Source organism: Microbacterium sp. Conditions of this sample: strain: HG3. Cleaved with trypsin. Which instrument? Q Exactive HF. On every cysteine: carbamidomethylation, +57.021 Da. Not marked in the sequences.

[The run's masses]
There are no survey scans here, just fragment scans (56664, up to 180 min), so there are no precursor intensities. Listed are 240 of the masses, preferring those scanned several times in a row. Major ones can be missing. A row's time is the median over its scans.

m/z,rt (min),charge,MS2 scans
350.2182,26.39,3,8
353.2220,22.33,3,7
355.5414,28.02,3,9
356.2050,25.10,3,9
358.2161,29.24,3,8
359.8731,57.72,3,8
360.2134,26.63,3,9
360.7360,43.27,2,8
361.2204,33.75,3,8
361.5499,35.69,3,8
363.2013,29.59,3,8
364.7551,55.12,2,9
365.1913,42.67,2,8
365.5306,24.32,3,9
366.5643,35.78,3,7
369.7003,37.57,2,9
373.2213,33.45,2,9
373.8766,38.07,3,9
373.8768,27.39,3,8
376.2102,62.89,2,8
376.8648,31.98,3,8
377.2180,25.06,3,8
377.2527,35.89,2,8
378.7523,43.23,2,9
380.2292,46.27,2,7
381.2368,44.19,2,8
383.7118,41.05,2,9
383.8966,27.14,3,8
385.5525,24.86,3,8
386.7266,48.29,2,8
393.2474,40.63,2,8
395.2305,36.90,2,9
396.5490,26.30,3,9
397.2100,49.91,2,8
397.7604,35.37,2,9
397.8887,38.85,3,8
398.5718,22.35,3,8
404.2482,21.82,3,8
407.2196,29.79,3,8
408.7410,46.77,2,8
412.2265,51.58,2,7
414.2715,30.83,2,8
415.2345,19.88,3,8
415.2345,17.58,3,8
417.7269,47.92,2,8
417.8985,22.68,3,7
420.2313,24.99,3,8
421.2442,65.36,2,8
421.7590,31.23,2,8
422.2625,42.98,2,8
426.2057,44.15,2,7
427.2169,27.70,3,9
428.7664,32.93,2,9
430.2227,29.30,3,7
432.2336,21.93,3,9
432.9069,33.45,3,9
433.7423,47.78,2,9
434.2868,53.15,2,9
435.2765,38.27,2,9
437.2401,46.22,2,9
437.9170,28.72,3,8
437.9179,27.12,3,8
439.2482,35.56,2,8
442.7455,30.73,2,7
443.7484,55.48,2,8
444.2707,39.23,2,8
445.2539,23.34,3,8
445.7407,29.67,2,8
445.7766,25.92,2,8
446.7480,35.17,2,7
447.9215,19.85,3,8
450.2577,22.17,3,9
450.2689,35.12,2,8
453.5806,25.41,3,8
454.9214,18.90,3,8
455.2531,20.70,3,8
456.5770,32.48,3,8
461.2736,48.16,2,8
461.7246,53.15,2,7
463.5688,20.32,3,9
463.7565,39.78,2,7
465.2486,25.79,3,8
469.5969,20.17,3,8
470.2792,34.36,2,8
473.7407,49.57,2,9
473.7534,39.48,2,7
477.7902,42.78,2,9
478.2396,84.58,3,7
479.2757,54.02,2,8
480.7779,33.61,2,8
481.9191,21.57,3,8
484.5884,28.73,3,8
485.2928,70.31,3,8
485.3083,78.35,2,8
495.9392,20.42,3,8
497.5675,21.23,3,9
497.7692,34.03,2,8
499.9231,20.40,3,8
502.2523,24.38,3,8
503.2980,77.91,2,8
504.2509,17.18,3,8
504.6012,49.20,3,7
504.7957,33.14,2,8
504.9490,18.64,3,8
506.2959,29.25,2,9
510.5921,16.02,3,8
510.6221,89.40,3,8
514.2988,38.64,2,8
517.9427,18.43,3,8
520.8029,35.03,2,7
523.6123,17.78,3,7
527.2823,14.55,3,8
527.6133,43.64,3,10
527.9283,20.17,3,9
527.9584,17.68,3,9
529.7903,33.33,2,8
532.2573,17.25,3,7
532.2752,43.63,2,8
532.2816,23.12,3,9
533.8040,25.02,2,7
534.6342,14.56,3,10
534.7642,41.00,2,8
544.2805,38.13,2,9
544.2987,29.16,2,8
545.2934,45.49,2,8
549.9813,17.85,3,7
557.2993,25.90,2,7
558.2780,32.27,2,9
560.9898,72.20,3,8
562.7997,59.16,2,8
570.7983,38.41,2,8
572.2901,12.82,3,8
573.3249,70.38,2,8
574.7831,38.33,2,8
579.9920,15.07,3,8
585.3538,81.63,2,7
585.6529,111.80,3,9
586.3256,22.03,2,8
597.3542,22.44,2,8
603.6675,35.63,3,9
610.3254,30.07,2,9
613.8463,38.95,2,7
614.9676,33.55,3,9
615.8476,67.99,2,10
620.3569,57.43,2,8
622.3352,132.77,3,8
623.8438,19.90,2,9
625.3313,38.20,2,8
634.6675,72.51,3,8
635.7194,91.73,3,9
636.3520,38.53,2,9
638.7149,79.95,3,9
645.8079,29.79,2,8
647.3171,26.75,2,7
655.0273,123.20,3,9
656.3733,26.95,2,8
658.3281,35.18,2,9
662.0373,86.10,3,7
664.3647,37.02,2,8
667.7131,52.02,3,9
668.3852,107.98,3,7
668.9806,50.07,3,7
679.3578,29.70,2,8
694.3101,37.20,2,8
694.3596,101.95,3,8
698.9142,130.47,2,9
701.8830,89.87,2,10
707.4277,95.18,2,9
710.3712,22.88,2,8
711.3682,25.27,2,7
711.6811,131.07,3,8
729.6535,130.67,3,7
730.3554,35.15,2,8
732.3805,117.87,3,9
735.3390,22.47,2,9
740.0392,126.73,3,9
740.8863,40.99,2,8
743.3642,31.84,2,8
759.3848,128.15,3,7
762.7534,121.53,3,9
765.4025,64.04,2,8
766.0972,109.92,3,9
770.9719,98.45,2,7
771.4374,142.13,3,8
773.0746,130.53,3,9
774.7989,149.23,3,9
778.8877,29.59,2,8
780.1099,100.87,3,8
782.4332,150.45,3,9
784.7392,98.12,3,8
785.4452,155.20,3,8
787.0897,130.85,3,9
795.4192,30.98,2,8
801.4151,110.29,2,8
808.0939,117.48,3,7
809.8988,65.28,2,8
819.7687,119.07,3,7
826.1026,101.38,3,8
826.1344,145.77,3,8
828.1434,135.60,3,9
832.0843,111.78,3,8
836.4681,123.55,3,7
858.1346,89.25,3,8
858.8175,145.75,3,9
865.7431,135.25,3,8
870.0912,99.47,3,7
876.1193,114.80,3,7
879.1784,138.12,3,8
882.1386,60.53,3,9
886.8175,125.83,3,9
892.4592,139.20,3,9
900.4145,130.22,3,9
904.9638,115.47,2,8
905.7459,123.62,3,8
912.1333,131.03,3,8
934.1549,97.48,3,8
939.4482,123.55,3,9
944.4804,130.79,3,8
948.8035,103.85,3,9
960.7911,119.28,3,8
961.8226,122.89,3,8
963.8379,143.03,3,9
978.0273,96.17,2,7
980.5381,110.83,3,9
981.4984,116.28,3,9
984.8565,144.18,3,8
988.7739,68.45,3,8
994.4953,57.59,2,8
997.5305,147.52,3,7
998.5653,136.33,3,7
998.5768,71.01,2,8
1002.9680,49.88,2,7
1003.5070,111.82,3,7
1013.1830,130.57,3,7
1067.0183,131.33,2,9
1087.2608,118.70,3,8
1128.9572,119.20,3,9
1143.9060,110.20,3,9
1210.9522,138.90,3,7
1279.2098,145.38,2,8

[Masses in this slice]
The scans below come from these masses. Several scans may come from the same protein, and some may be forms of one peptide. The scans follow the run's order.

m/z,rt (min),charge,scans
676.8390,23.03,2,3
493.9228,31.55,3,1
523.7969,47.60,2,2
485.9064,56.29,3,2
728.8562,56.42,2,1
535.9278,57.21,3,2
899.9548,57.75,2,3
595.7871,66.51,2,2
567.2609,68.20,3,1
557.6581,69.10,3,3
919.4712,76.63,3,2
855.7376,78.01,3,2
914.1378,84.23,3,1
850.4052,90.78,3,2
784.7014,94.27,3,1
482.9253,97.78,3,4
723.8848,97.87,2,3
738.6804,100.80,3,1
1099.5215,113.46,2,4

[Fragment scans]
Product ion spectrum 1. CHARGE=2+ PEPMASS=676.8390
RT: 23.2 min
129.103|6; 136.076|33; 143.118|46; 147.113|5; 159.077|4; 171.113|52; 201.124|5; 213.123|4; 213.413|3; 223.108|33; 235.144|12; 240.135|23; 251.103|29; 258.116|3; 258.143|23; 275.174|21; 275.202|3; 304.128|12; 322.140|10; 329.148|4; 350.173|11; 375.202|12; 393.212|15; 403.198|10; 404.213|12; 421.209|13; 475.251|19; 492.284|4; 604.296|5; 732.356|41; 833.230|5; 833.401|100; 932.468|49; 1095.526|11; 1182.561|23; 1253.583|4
Potential peptides:
- VASYVTGAEAEGAK (confident)
Peak annotations:
- 833.401: y9+
- 171.113: b2+
- 932.468: y10+
- 143.118: a2+
- 732.356: y8+
- 223.108: internal SY-CO
- 136.076: Imm-Y
- 251.103: internal SY
- 258.143: b3+
- 1182.561: y12+
- 240.135: b3-H2O+
- 275.174: y3+
- 475.251: y5+
- 393.212: a4+
- 421.209: b4+
- 404.213: y4+
- 304.128: internal ASY-H2O
- 350.173: internal SYV
- 1095.526: y11+
- 403.198: b4-H2O+
- 322.140: internal ASY
- 129.103: y1-H2O+
- 147.113: y1+
- 201.124: y2-NH3+
- 604.296: y6+
- 329.148: internal GAEA
- 159.077: internal AS

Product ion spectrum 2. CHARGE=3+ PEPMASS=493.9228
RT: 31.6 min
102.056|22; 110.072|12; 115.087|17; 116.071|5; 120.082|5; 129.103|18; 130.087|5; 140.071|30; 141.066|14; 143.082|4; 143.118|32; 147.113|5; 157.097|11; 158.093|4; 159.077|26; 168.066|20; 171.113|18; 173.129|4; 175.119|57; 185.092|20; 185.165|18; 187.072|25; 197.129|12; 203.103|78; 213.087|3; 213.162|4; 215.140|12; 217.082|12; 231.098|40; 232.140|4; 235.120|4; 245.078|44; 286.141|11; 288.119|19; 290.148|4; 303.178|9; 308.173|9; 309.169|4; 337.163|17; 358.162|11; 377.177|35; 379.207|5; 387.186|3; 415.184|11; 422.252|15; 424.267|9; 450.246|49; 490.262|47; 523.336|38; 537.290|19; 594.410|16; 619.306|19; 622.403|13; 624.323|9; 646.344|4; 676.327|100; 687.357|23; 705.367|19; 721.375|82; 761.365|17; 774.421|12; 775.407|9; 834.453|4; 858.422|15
Potential peptides:
- AAGHLPGTVGELSDR (confident)
Peak annotations:
- 676.327: y6+
- 175.119: y1+
- 450.246: b5+
- 490.262: y4+
- 377.177: y3+
- 687.357: b8-H2O+
- 102.056: Imm-E
- 705.367: b8+
- 619.306: y5+
- 337.163: b4+
- 115.087: a2+
- 422.252: a5+
- 110.072: Imm-H
- 286.141: internal VGE
- 308.173: internal GHL
- 379.207: internal AGHL
- 309.169: a4+
- 143.082: b2+
- 158.093: y1-NH3+
- 290.148: y2+
- 387.186: internal TVGE
Likely co-fragmented peptide: TEGIDELPSPHAGR, charge 3, m/z 493.58; its peaks: b2+ 231.098, y2+ 232.140, b3+ 288.119, y3+ 303.178, y5+ 537.290, y6+ 624.323, y7+ 721.375

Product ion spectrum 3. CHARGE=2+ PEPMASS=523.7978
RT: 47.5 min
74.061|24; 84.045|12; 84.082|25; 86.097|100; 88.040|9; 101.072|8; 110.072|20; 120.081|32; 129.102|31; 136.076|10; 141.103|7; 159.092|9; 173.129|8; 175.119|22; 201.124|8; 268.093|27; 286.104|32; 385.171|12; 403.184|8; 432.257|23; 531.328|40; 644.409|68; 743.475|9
Potential peptides:
- DSTVLVGSIR (confident)
Peak annotations:
- 86.097: Imm-L/I
- 644.409: y6+
- 531.328: y5+
- 286.104: b3-H2O+
- 74.061: Imm-T
- 432.257: y4+
- 175.119: y1+
- 385.171: b4-H2O+
- 743.475: y7+
- 88.040: a1+
- 201.124: internal TV
- 403.184: b4+
- 173.129: internal TV-CO

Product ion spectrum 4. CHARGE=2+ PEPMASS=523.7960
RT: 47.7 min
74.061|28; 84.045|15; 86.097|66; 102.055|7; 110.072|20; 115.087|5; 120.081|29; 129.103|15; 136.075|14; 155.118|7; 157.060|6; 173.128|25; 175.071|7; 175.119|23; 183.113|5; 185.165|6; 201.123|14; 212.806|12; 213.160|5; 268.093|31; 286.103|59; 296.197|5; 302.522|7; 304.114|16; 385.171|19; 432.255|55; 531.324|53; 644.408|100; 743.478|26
Same precursor as scan 3 and at about the same time. Recurring here: that scan's y1+, y4+, y5+, y6+ and y7+.
Potential peptides:
- DSTVLVGSIR (confident)
Peak annotations:
- 644.408: y6+
- 86.097: Imm-L/I
- 286.103: b3-H2O+
- 432.255: y4+
- 531.324: y5+
- 74.061: Imm-T
- 743.478: y7+
- 173.128: internal TV-CO
- 175.119: y1+
- 385.171: b4-H2O+
- 304.114: b3+
- 201.123: internal TV
- 175.071: a2+
- 185.165: internal VL-CO
- 183.113: internal TV-H2O
- 213.160: internal VL

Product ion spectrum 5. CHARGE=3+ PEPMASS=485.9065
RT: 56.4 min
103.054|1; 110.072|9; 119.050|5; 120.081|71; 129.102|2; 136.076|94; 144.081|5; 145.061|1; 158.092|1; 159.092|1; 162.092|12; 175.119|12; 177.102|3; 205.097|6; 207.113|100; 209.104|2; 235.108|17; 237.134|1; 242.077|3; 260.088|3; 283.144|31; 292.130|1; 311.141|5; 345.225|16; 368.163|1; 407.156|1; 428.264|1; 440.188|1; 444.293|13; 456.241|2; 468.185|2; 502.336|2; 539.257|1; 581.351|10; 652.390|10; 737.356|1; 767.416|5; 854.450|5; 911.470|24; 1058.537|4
Potential peptides:
- SFYFGSDAHVGLR (confident)
Peak annotations:
- 207.113: a2+
- 136.076: Imm-Y
- 120.081: Imm-F
- 283.144: internal FY-CO
- 911.470: y9+
- 235.108: b2+
- 345.225: y3+
- 444.293: y4+
- 175.119: y1+
- 652.390: y6+
- 581.351: y5+
- 110.072: Imm-H
- 205.097: internal FG
- 854.450: y8+
- 311.141: internal FY
- 767.416: y7+
- 1058.537: y10+
- 177.102: internal FG-CO
- 242.077: internal GSD-H2O
- 260.088: internal GSD
- 209.104: internal AH
- 456.241: y9++
- 368.163: internal YFG
- 145.061: internal GS
- 407.156: internal FGSD
- 292.130: internal FGS
- 237.134: internal HV
- 158.092: y1-NH3+

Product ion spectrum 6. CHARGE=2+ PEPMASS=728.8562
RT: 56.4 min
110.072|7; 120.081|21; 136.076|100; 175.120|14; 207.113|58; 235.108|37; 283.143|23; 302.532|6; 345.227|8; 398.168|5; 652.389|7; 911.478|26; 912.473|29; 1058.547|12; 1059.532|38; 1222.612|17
Potential peptides:
- SFYFGSDAHVGLR at M+1 (confident)
Peak annotations:
- 136.076: Imm-Y
- 207.113: a2+
- 235.108: b2+
- 912.473: y9+ M+1
- 911.478: y9+
- 120.081: Imm-F
- 175.120: y1+
- 1058.547: y10+
- 345.227: y3+
- 652.389: y6+
- 110.072: Imm-H
- 398.168: b3+

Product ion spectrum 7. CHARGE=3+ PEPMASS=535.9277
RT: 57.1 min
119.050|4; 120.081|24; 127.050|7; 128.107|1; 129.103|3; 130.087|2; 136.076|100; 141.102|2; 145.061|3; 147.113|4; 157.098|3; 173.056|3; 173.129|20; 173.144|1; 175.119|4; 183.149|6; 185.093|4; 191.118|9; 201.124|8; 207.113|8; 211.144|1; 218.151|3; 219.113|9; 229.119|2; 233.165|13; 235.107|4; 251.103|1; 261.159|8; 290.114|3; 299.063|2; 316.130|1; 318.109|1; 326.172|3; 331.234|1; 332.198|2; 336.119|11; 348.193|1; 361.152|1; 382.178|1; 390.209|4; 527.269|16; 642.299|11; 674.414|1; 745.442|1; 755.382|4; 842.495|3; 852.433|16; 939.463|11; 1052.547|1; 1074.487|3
Potential peptides:
- GDYAFLSPIDHTNR (confident)
Protein: Aspartate ammonia-lyase (PWF71_09765, A0AAJ5V9R9, Microbacterium maritypicum)
Peak annotations:
- 136.076: Imm-Y
- 120.081: Imm-F
- 173.129: internal LS-CO
- 527.269: y4+
- 852.433: y7+
- 233.165: internal FL-CO
- 939.463: y8+
- 642.299: y5+
- 336.119: b3+
- 191.118: internal AF-CO
- 219.113: internal AF
- 201.124: internal LS
- 207.113: internal YA-CO
- 261.159: internal FL
- 183.149: internal PI-CO
- 175.119: y1+
- 235.107: internal YA
- 755.382: y6+
- 390.209: y3+
- 185.093: internal SP
- 173.056: b2+
- 145.061: a2+
- 157.098: internal SP-CO
- 326.172: internal PID
- 229.119: internal ID
- 332.198: internal AFL
- 1052.547: y9+
- 211.144: internal PI
- 348.193: internal FLS
- 318.109: b3-H2O+
- 382.178: internal YAF

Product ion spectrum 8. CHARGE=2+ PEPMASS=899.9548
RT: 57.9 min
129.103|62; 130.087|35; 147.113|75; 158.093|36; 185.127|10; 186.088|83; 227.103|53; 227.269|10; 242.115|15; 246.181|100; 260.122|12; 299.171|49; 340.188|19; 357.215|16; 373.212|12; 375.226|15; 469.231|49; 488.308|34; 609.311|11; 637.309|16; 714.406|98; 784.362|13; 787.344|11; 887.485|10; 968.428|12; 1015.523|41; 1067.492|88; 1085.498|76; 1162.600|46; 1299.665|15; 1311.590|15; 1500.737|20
Potential peptides:
- NAISNHFDSVPELEVK (confident)
Peak annotations:
- 246.181: y2+
- 714.406: y6+
- 1067.492: b10-H2O+
- 186.088: b2+
- 1085.498: b10+
- 147.113: y1+
- 129.103: y1-H2O+
- 227.103: internal PE
- 299.171: b3+
- 469.231: internal PELE
- 1162.600: y10+
- 1015.523: y9+
- 158.093: a2+
- 130.087: y1-NH3+
- 488.308: y4+
- 1500.737: y13+
- 340.188: internal PEL
- 637.309: b6+
- 357.215: y3-H2O+
- 1299.665: y11+
- 375.226: y3+
- 1311.590: b12+
- 784.362: b7+
- 968.428: b9-H2O+
- 609.311: a6+
- 185.127: internal AI

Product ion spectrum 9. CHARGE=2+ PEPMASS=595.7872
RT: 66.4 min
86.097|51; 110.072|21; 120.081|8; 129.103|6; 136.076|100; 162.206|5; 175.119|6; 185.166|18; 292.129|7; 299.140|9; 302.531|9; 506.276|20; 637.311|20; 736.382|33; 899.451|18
Potential peptides:
- GAYYVMPSFR (confident)
Peak annotations:
- 136.076: Imm-Y
- 736.382: y6+
- 506.276: y4+
- 637.311: y5+
- 899.451: y7+
- 120.081: Imm-F
- 292.129: b3+
- 175.119: y1+

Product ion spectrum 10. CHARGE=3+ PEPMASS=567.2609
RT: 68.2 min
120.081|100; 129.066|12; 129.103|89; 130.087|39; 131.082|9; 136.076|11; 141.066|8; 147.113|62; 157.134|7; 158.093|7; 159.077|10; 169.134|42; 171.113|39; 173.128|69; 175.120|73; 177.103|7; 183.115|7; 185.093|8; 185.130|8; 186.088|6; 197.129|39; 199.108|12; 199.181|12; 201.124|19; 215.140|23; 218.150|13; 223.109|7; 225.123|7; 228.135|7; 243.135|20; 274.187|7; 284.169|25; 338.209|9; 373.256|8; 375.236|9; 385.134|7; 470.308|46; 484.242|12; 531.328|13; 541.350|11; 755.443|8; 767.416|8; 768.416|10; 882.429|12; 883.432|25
Potential peptides: none found

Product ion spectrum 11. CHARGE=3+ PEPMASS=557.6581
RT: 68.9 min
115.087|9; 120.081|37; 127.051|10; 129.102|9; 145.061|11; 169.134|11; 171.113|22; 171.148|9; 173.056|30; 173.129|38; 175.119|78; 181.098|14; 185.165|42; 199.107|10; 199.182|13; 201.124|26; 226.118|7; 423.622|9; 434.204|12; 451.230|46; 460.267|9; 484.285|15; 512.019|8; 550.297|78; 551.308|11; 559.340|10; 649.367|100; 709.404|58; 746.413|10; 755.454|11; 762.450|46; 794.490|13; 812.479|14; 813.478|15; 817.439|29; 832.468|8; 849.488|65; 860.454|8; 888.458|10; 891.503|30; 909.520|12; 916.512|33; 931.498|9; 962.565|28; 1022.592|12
Potential peptides:
- LVRDPQLSIVVFER (confident)
Protein: Pyridoxal-dependent decarboxylase (NMQ05_15225, A0ACD4B4G8, Microbacterium maritypicum)
Peak annotations:
- 649.367: y5+
- 550.297: y4+
- 175.119: y1+
- 849.488: y7+
- 709.404: b6+
- 762.450: y6+
- 451.230: y3+
- 185.165: a2+
- 173.129: internal LS-CO
- 120.081: Imm-F
- 891.503: b8-H2O+
- 962.565: y8+
- 201.124: internal LS
- 484.285: b4+
- 434.204: y3-NH3+
- 909.520: b8+
- 1022.592: b9+
- 226.118: y3++

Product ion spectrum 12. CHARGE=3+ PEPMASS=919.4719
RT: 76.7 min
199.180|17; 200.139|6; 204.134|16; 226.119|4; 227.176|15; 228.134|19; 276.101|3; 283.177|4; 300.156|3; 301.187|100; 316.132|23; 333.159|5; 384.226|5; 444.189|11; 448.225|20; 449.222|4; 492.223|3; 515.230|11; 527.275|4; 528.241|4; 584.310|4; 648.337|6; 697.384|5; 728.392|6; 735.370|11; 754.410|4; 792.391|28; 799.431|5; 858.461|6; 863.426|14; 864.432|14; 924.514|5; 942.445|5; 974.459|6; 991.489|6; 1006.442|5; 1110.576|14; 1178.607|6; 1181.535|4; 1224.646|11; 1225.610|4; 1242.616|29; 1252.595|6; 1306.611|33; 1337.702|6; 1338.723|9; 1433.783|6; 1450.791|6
Potential peptides:
- LLSSGPQAGLGEINLPAM(ox)QAGSSIM(ox)PGK (confident)
Protein: Aspartate ammonia-lyase (PWF71_09765, A0AAJ5V9R9, Microbacterium maritypicum)
Peak annotations:
- 301.187: y3+
- 1306.611: y13+
- 1242.616: y13-CH4SO+
- 792.391: y8+
- 316.132: internal PAM(ox)
- 448.225: y4+
- 228.134: internal IN
- 199.180: a2+
- 204.134: y2+
- 227.176: b2+
- 864.432: y9+ M+1
- 1110.576: b12+
- 863.426: y9+
- 515.230: internal PAM(ox)QA
- 444.189: internal PAM(ox)Q
- 735.370: y7+
- 648.337: y6+
- 728.392: y8-CH4SO+
- 1337.702: b14+
- 991.489: y10+
- 1450.791: b15+
- 200.139: internal IN-CO
- 974.459: y10-NH3+
- 924.514: b10+
- 799.431: y9-CH4SO+
- 384.226: y4-CH4SO+
- 226.119: internal PQ
- 754.410: b8+
- 283.177: y3-H2O+
- 276.101: internal M(ox)Q
- 300.156: internal LGE

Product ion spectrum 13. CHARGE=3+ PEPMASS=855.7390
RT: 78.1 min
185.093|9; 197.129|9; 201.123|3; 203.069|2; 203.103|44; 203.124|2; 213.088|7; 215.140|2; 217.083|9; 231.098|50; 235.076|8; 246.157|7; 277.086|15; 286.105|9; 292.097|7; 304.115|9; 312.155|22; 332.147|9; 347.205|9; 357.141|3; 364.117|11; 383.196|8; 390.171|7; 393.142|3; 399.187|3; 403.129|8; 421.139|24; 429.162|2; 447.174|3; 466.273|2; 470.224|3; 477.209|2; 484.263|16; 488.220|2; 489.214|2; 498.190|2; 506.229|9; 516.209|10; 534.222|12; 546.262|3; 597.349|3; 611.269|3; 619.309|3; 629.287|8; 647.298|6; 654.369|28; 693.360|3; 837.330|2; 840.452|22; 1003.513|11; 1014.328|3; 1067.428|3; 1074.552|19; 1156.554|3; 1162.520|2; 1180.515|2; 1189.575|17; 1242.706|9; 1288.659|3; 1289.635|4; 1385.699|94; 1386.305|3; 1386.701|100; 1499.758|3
Potential peptides:
- TETDSLGSM(ox)EIPVDAYWGIHTAR (confident)
Protein: Aspartate ammonia-lyase (PWF71_09765, A0AAJ5V9R9, Microbacterium maritypicum)
Peak annotations:
- 1386.701: y12+ M+1
- 1385.699: y12+
- 231.098: b2+
- 203.103: a2+
- 654.369: y6+
- 421.139: internal GSM(ox)E
- 840.452: y7+
- 312.155: internal PVD
- 1074.552: y9+
- 1189.575: y10+
- 484.263: y4+
- 277.086: internal M(ox)E
- 364.117: internal SM(ox)E
- 1003.513: y8+
- 332.147: b3+
- 197.129: internal PV
- 286.105: internal TDS-H2O
- 304.115: internal TDS
- 217.083: internal TD
- 347.205: y3+
- 629.287: b6-H2O+
- 383.196: internal PVDA
- 235.076: internal SM(ox)
- 292.097: internal GSM(ox)
- 390.171: internal M(ox)EI
- 213.088: b2-H2O+
- 246.157: y2+
- 647.298: b6+
- 1288.659: y11+
- 201.123: internal SL
- 447.174: b4+
- 546.262: internal PVDAY
- 693.360: y12++
- 597.349: y5+
- 1067.428: b10+
- 1180.515: b11+
- 203.069: internal DS
- 429.162: b4-H2O+

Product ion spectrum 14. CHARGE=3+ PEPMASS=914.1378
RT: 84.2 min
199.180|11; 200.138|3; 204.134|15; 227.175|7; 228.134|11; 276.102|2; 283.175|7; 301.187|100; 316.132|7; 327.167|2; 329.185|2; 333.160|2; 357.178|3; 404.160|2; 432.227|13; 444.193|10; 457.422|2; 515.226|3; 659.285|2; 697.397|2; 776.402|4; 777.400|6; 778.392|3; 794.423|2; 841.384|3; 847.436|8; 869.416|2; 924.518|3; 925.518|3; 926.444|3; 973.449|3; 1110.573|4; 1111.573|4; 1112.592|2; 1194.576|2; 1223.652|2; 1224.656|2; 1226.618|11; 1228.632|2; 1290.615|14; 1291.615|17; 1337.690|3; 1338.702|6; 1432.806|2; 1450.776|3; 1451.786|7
Compared with scan 12, the neutral mass is about 16.00 Da lighter. The peaks in common include that scan's b2+, b10+, b12+, b14+, b15+, y2+ and y3+. Moved by the same mass: scan 12's y4+ to 432.227, y8+ to 776.402, y9+ to 847.436, y13+ to 1290.615.
Potential peptides:
- LLSSGPQAGLGEINLPAM(ox)QAGSSIMPGK (probable)
Protein: Aspartate ammonia-lyase (PWF71_09765, A0AAJ5V9R9, Microbacterium maritypicum)
Peak annotations:
- 301.187: y3+
- 1291.615: y13+ M+1
- 204.134: y2+
- 1290.615: y13+
- 432.227: y4+
- 199.180: a2+
- 228.134: internal IN
- 1226.618: y13-CH4SO+
- 444.193: internal PAM(ox)Q
- 847.436: y9+
- 227.175: b2+
- 316.132: internal PAM(ox)
- 283.175: y3-H2O+
- 1111.573: b12+ M+1
- 776.402: y8+
- 1110.573: b12+
- 1450.776: b15+
- 515.226: internal PAM(ox)QA
- 925.518: b10+ M+1
- 357.178: internal EIN
- 924.518: b10+
- 200.138: internal IN-CO
- 1337.690: b14+
- 1224.656: b13+ M+1
- 276.102: internal M(ox)Q
- 1432.806: b15-H2O+
- 1223.652: b13+
- 404.160: internal M(ox)QAG

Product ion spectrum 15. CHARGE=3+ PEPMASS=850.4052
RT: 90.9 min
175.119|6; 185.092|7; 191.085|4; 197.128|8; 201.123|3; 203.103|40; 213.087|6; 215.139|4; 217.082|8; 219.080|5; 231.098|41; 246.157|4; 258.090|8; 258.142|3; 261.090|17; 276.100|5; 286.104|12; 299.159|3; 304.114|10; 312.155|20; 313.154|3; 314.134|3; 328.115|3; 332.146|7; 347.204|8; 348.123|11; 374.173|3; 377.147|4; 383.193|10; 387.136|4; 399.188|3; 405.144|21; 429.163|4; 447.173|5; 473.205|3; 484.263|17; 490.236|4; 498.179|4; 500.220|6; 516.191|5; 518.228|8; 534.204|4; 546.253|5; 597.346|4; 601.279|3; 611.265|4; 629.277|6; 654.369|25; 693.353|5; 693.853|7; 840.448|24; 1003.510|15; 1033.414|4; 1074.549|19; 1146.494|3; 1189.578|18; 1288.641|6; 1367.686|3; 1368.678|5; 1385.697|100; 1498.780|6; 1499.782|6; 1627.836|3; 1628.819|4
Compared with scan 13, this peptide measures about 16.00 Da lighter. Shared peaks include that scan's y6+, y7+, y8+, y9+, y10+, y11+, y12+ and y12++.
Potential peptides:
- TETDSLGSMEIPVDAYWGIHTAR (confident)
Protein: Aspartate ammonia-lyase (PWF71_09765, A0AAJ5V9R9, Microbacterium maritypicum)
Peak annotations:
- 1385.697: y12+
- 231.098: b2+
- 203.103: a2+
- 654.369: y6+
- 840.448: y7+
- 405.144: internal GSME
- 312.155: internal PVD
- 1074.549: y9+
- 1189.578: y10+
- 261.090: internal ME
- 484.263: y4+
- 1003.510: y8+
- 286.104: internal TDS-H2O
- 348.123: internal SME
- 304.114: internal TDS
- 383.193: internal PVDA
- 217.082: internal TD
- 347.204: y3+
- 258.090: internal GSM-H2O
- 197.128: internal PV
- 693.853: y12++ M+1
- 332.146: b3+
- 1499.782: y13+ M+1
- 175.119: y1+
- 1498.780: y13+
- 213.087: b2-H2O+
- 1288.641: y11+
- 629.277: b6-H2O+
- 693.353: y12++
- 447.173: b4+
- 219.080: internal SM
- 546.253: internal PVDAY
- 516.191: b5-H2O+
- 1368.678: y12-NH3+
- 276.100: internal GSM
- 597.346: y5+
- 246.157: y2+
- 1033.414: b10-H2O+
- 191.085: internal SM-CO
- 429.163: b4-H2O+
- 534.204: b5+
- 374.173: internal MEI
- 314.134: b3-H2O+
- 1367.686: y12-H2O+
- 1146.494: b11-H2O+
- 201.123: internal SL
- 1627.836: y14+

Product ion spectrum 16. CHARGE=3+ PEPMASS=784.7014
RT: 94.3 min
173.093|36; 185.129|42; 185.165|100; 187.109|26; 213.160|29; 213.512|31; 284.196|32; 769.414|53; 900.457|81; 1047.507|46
Potential peptides:
- TAGDLVEATSDTGSFMSFSSTLK (possible)
Protein: Aspartate ammonia-lyase (PWF71_09765, A0AAJ5V9R9, Microbacterium maritypicum), if the peptide is right
Peak annotations:
- 185.165: internal LV-CO
- 900.457: y8+
- 769.414: y7+
- 1047.507: y9+
- 173.093: b2+
- 213.160: internal LV

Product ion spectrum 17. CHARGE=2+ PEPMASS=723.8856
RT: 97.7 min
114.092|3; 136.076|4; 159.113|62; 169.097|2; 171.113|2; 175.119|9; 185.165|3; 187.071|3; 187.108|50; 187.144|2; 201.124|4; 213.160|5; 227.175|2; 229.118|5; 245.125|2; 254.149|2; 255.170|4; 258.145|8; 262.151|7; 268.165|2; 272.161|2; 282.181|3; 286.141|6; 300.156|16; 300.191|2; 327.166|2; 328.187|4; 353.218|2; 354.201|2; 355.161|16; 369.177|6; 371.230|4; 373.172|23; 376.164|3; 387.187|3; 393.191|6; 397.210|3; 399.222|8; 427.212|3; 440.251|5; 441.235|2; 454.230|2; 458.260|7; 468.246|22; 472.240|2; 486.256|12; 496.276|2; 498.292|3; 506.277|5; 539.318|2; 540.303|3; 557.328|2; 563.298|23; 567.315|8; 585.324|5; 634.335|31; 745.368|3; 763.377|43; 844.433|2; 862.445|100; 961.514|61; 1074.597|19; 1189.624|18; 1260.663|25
Potential peptides:
- SVADLVVEAGLMSR (confident)
Protein: Aspartate ammonia-lyase (PWF71_09765, A0AAJ5V9R9, Microbacterium maritypicum)
Peak annotations:
- 862.445: y8+
- 159.113: a2+
- 961.514: y9+
- 187.108: b2+
- 763.377: y7+
- 634.335: y6+
- 1260.663: y12+
- 373.172: b4+
- 563.298: y5+
- 468.246: b5-H2O+
- 1074.597: y10+
- 1189.624: y11+
- 355.161: b4-H2O+
- 300.156: internal ADL
- 486.256: b5+
- 175.119: y1+
- 567.315: b6-H2O+
- 399.222: internal VADL
- 258.145: b3+
- 262.151: y2+
- 458.260: a5+
- 393.191: y3+
- 286.141: internal VAD
- 229.118: internal DL
- 506.277: y4+
- 213.160: internal LV
- 585.324: b6+
- 328.187: internal DLV
- 201.124: internal DL-CO
- 745.368: y7-H2O+
- 187.071: internal AD
- 185.165: internal LV-CO
- 376.164: y3-NH3+
- 245.125: y2-NH3+
- 169.097: b2-H2O+
- 557.328: a6+
- 844.433: y8-H2O+
- 171.113: internal VA

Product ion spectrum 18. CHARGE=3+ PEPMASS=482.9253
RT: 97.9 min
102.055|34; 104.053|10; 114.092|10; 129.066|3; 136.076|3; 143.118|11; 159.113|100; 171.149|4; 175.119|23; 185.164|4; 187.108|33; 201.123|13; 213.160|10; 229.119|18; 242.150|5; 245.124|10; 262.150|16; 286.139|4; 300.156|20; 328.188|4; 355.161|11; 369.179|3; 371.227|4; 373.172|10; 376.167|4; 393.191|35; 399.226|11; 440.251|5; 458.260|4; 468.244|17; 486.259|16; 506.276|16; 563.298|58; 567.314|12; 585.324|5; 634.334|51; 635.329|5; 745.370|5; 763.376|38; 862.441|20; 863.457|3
The same neutral mass as scan 17, at another charge and at about the same time. Shared peaks include scan 17's y1+, y2+, y3+, y4+, y5+, y6+, y7+ and y8+.
Potential peptides:
- SVADLVVEAGLMSR (confident)
Protein: Aspartate ammonia-lyase (PWF71_09765, A0AAJ5V9R9, Microbacterium maritypicum)
Peak annotations:
- 159.113: a2+
- 563.298: y5+
- 634.334: y6+
- 763.376: y7+
- 393.191: y3+
- 102.055: Imm-E
- 187.108: b2+
- 175.119: y1+
- 862.441: y8+
- 300.156: internal ADL
- 229.119: internal DL
- 468.244: b5-H2O+
- 486.259: b5+
- 506.276: y4+
- 262.150: y2+
- 201.123: internal DL-CO
- 567.314: b6-H2O+
- 355.161: b4-H2O+
- 399.226: internal VADL
- 245.124: y2-NH3+
- 373.172: b4+
- 104.053: Imm-M
- 213.160: internal LV
- 585.324: b6+
- 745.370: y7-H2O+
- 242.150: internal AGL
- 376.167: y3-NH3+
- 458.260: a5+
- 286.139: internal VAD
- 185.164: internal LV-CO
- 328.188: internal DLV
- 129.066: internal AG

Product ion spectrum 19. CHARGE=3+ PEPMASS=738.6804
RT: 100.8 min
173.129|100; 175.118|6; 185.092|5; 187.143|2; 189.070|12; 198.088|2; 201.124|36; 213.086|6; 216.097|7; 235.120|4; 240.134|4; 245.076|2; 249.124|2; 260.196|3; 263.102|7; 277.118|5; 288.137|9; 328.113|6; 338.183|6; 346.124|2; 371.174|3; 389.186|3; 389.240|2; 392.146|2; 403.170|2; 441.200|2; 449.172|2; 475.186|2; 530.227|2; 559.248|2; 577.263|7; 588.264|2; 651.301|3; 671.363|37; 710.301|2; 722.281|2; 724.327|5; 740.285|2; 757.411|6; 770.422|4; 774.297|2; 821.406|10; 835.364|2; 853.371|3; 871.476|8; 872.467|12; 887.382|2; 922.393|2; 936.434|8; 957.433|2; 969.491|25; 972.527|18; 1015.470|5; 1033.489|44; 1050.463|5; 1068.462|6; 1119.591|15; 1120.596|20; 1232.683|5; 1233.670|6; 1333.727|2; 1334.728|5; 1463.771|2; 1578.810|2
Potential peptides:
- LSGFGDFESQLPDGLM(ox)DELK (confident)
Peak annotations:
- 173.129: a2+
- 1033.489: y9+
- 201.124: b2+
- 969.491: y9-CH4SO+
- 821.406: y7+
- 936.434: y8+
- 216.097: internal SQ
- 263.102: internal DF
- 577.263: b6+
- 1068.462: b10+
- 757.411: y7-CH4SO+
- 213.086: internal PD
- 724.327: b7+
- 185.092: internal PD-CO
- 277.118: internal FE
- 1015.470: y9-H2O+
- 240.134: b3-H2O+
- 651.301: y5+
- 260.196: y2+
- 853.371: b8+
- 922.393: b9-H2O+
- 389.240: y3+
- 530.227: internal PDGLM(ox)
- 559.248: b6-H2O+
- 245.076: internal DE
- 249.124: internal FE-CO
- 392.146: internal DFE
- 198.088: internal SQ-H2O
- 835.364: b8-H2O+
Likely co-fragmented peptide: TVMGVFDETLFTTVPHVYR, charge 3, m/z 738.04; its peaks: y1+ 175.118, y2+ 338.183, b4+ 389.186, y5+ 671.363, y7+ 871.476, y8+ 972.527, y9+ 1119.591, y10+ 1232.683, y11+ 1333.727

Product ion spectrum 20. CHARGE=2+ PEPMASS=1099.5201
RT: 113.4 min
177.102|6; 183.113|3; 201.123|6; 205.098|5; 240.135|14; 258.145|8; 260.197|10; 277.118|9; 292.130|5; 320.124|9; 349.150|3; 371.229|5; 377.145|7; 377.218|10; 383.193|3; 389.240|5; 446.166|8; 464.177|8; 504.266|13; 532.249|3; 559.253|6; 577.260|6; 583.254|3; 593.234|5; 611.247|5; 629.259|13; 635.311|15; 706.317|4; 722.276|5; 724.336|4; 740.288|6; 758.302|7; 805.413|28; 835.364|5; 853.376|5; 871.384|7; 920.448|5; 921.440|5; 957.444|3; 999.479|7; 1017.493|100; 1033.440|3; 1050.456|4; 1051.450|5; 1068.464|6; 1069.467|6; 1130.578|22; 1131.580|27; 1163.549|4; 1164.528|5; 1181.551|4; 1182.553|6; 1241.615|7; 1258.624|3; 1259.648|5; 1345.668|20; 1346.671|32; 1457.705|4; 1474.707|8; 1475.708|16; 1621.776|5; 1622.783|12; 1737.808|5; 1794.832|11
Relative to scan 19, this peptide measures about 15.99 Da lighter. Shared peaks include scan 19's b2+, b6+, b7+, b8+, b10+, y2+ and y3+. Shifted by that mass: that scan's y5+ to 635.311, y7+ to 805.413, y8+ to 920.448, y9+ to 1017.493.
Potential peptides:
- LSGFGDFESQLPDGLMDELK (confident)
Peak annotations:
- 1017.493: y9+
- 1346.671: y12+ M+1
- 805.413: y7+
- 1131.580: y10+ M+1
- 1130.578: y10+
- 1345.668: y12+
- 635.311: y5+
- 240.135: b3-H2O+
- 504.266: y4+
- 629.259: internal PDGLMD
- 260.197: y2+
- 320.124: internal FGD
- 277.118: internal FE
- 1474.707: y13+
- 258.145: b3+
- 1241.615: y11-NH3+
- 377.145: internal GFGD
- 201.123: b2+
- 1069.467: b10+ M+1
- 559.253: b6-H2O+
- 577.260: b6+
- 1068.464: b10+
- 1182.553: b11+ M+1
- 177.102: internal GF-CO
- 835.364: b8-H2O+
- 1051.450: b10-NH3+
- 853.376: b8+
- 389.240: y3+
- 1164.528: b11-NH3+
- 292.130: internal SGF
- 1621.776: y14+
- 920.448: y8+
- 205.098: internal GF
- 371.229: y3-H2O+
- 1050.456: b10-H2O+
- 706.317: b7-H2O+
- 1181.551: b11+
- 1163.549: b11-H2O+
- 724.336: b7+
- 383.193: internal LPDG
- 1258.624: y11+
- 183.113: b2-H2O+
- 349.150: internal SGFG

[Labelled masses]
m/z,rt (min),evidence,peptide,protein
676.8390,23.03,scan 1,VASYVTGAEAEGAK,-
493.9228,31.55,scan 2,AAGHLPGTVGELSDR,-
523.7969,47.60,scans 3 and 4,DSTVLVGSIR,-
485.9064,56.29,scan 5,SFYFGSDAHVGLR,-
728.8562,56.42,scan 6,SFYFGSDAHVGLR at M+1,-
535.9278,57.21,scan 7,GDYAFLSPIDHTNR,Aspartate ammonia-lyase (A0AAJ5V9R9)
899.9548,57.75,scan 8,NAISNHFDSVPELEVK,-
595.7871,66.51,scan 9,GAYYVMPSFR,-
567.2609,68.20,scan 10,no label,-
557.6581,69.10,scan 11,LVRDPQLSIVVFER,Pyridoxal-dependent decarboxylase (A0ACD4B4G8)
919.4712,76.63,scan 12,LLSSGPQAGLGEINLPAM(ox)QAGSSIM(ox)PGK,Aspartate ammonia-lyase (A0AAJ5V9R9)
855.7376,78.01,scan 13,TETDSLGSM(ox)EIPVDAYWGIHTAR,Aspartate ammonia-lyase (A0AAJ5V9R9)
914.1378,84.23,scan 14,LLSSGPQAGLGEINLPAM(ox)QAGSSIMPGK,Aspartate ammonia-lyase (A0AAJ5V9R9)
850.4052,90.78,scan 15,TETDSLGSMEIPVDAYWGIHTAR,Aspartate ammonia-lyase (A0AAJ5V9R9)
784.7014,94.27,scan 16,TAGDLVEATSDTGSFMSFSSTLK (uncertain),"Aspartate ammonia-lyase (A0AAJ5V9R9), if the peptide is right"
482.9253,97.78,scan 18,SVADLVVEAGLMSR,Aspartate ammonia-lyase (A0AAJ5V9R9)
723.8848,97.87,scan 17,SVADLVVEAGLMSR,Aspartate ammonia-lyase (A0AAJ5V9R9)
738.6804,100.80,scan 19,LSGFGDFESQLPDGLM(ox)DELK,-
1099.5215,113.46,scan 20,LSGFGDFESQLPDGLMDELK,-

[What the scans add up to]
- Scans 7, 12, 13, 14, 15, 17 and 18: 4 peptides of Aspartate ammonia-lyase (PWF71_09765, A0AAJ5V9R9, Microbacterium maritypicum). These scans cover residues 11-33, 130-143, 303-330 and 440-453 of its 486 residues. Scan 16 may belong here too.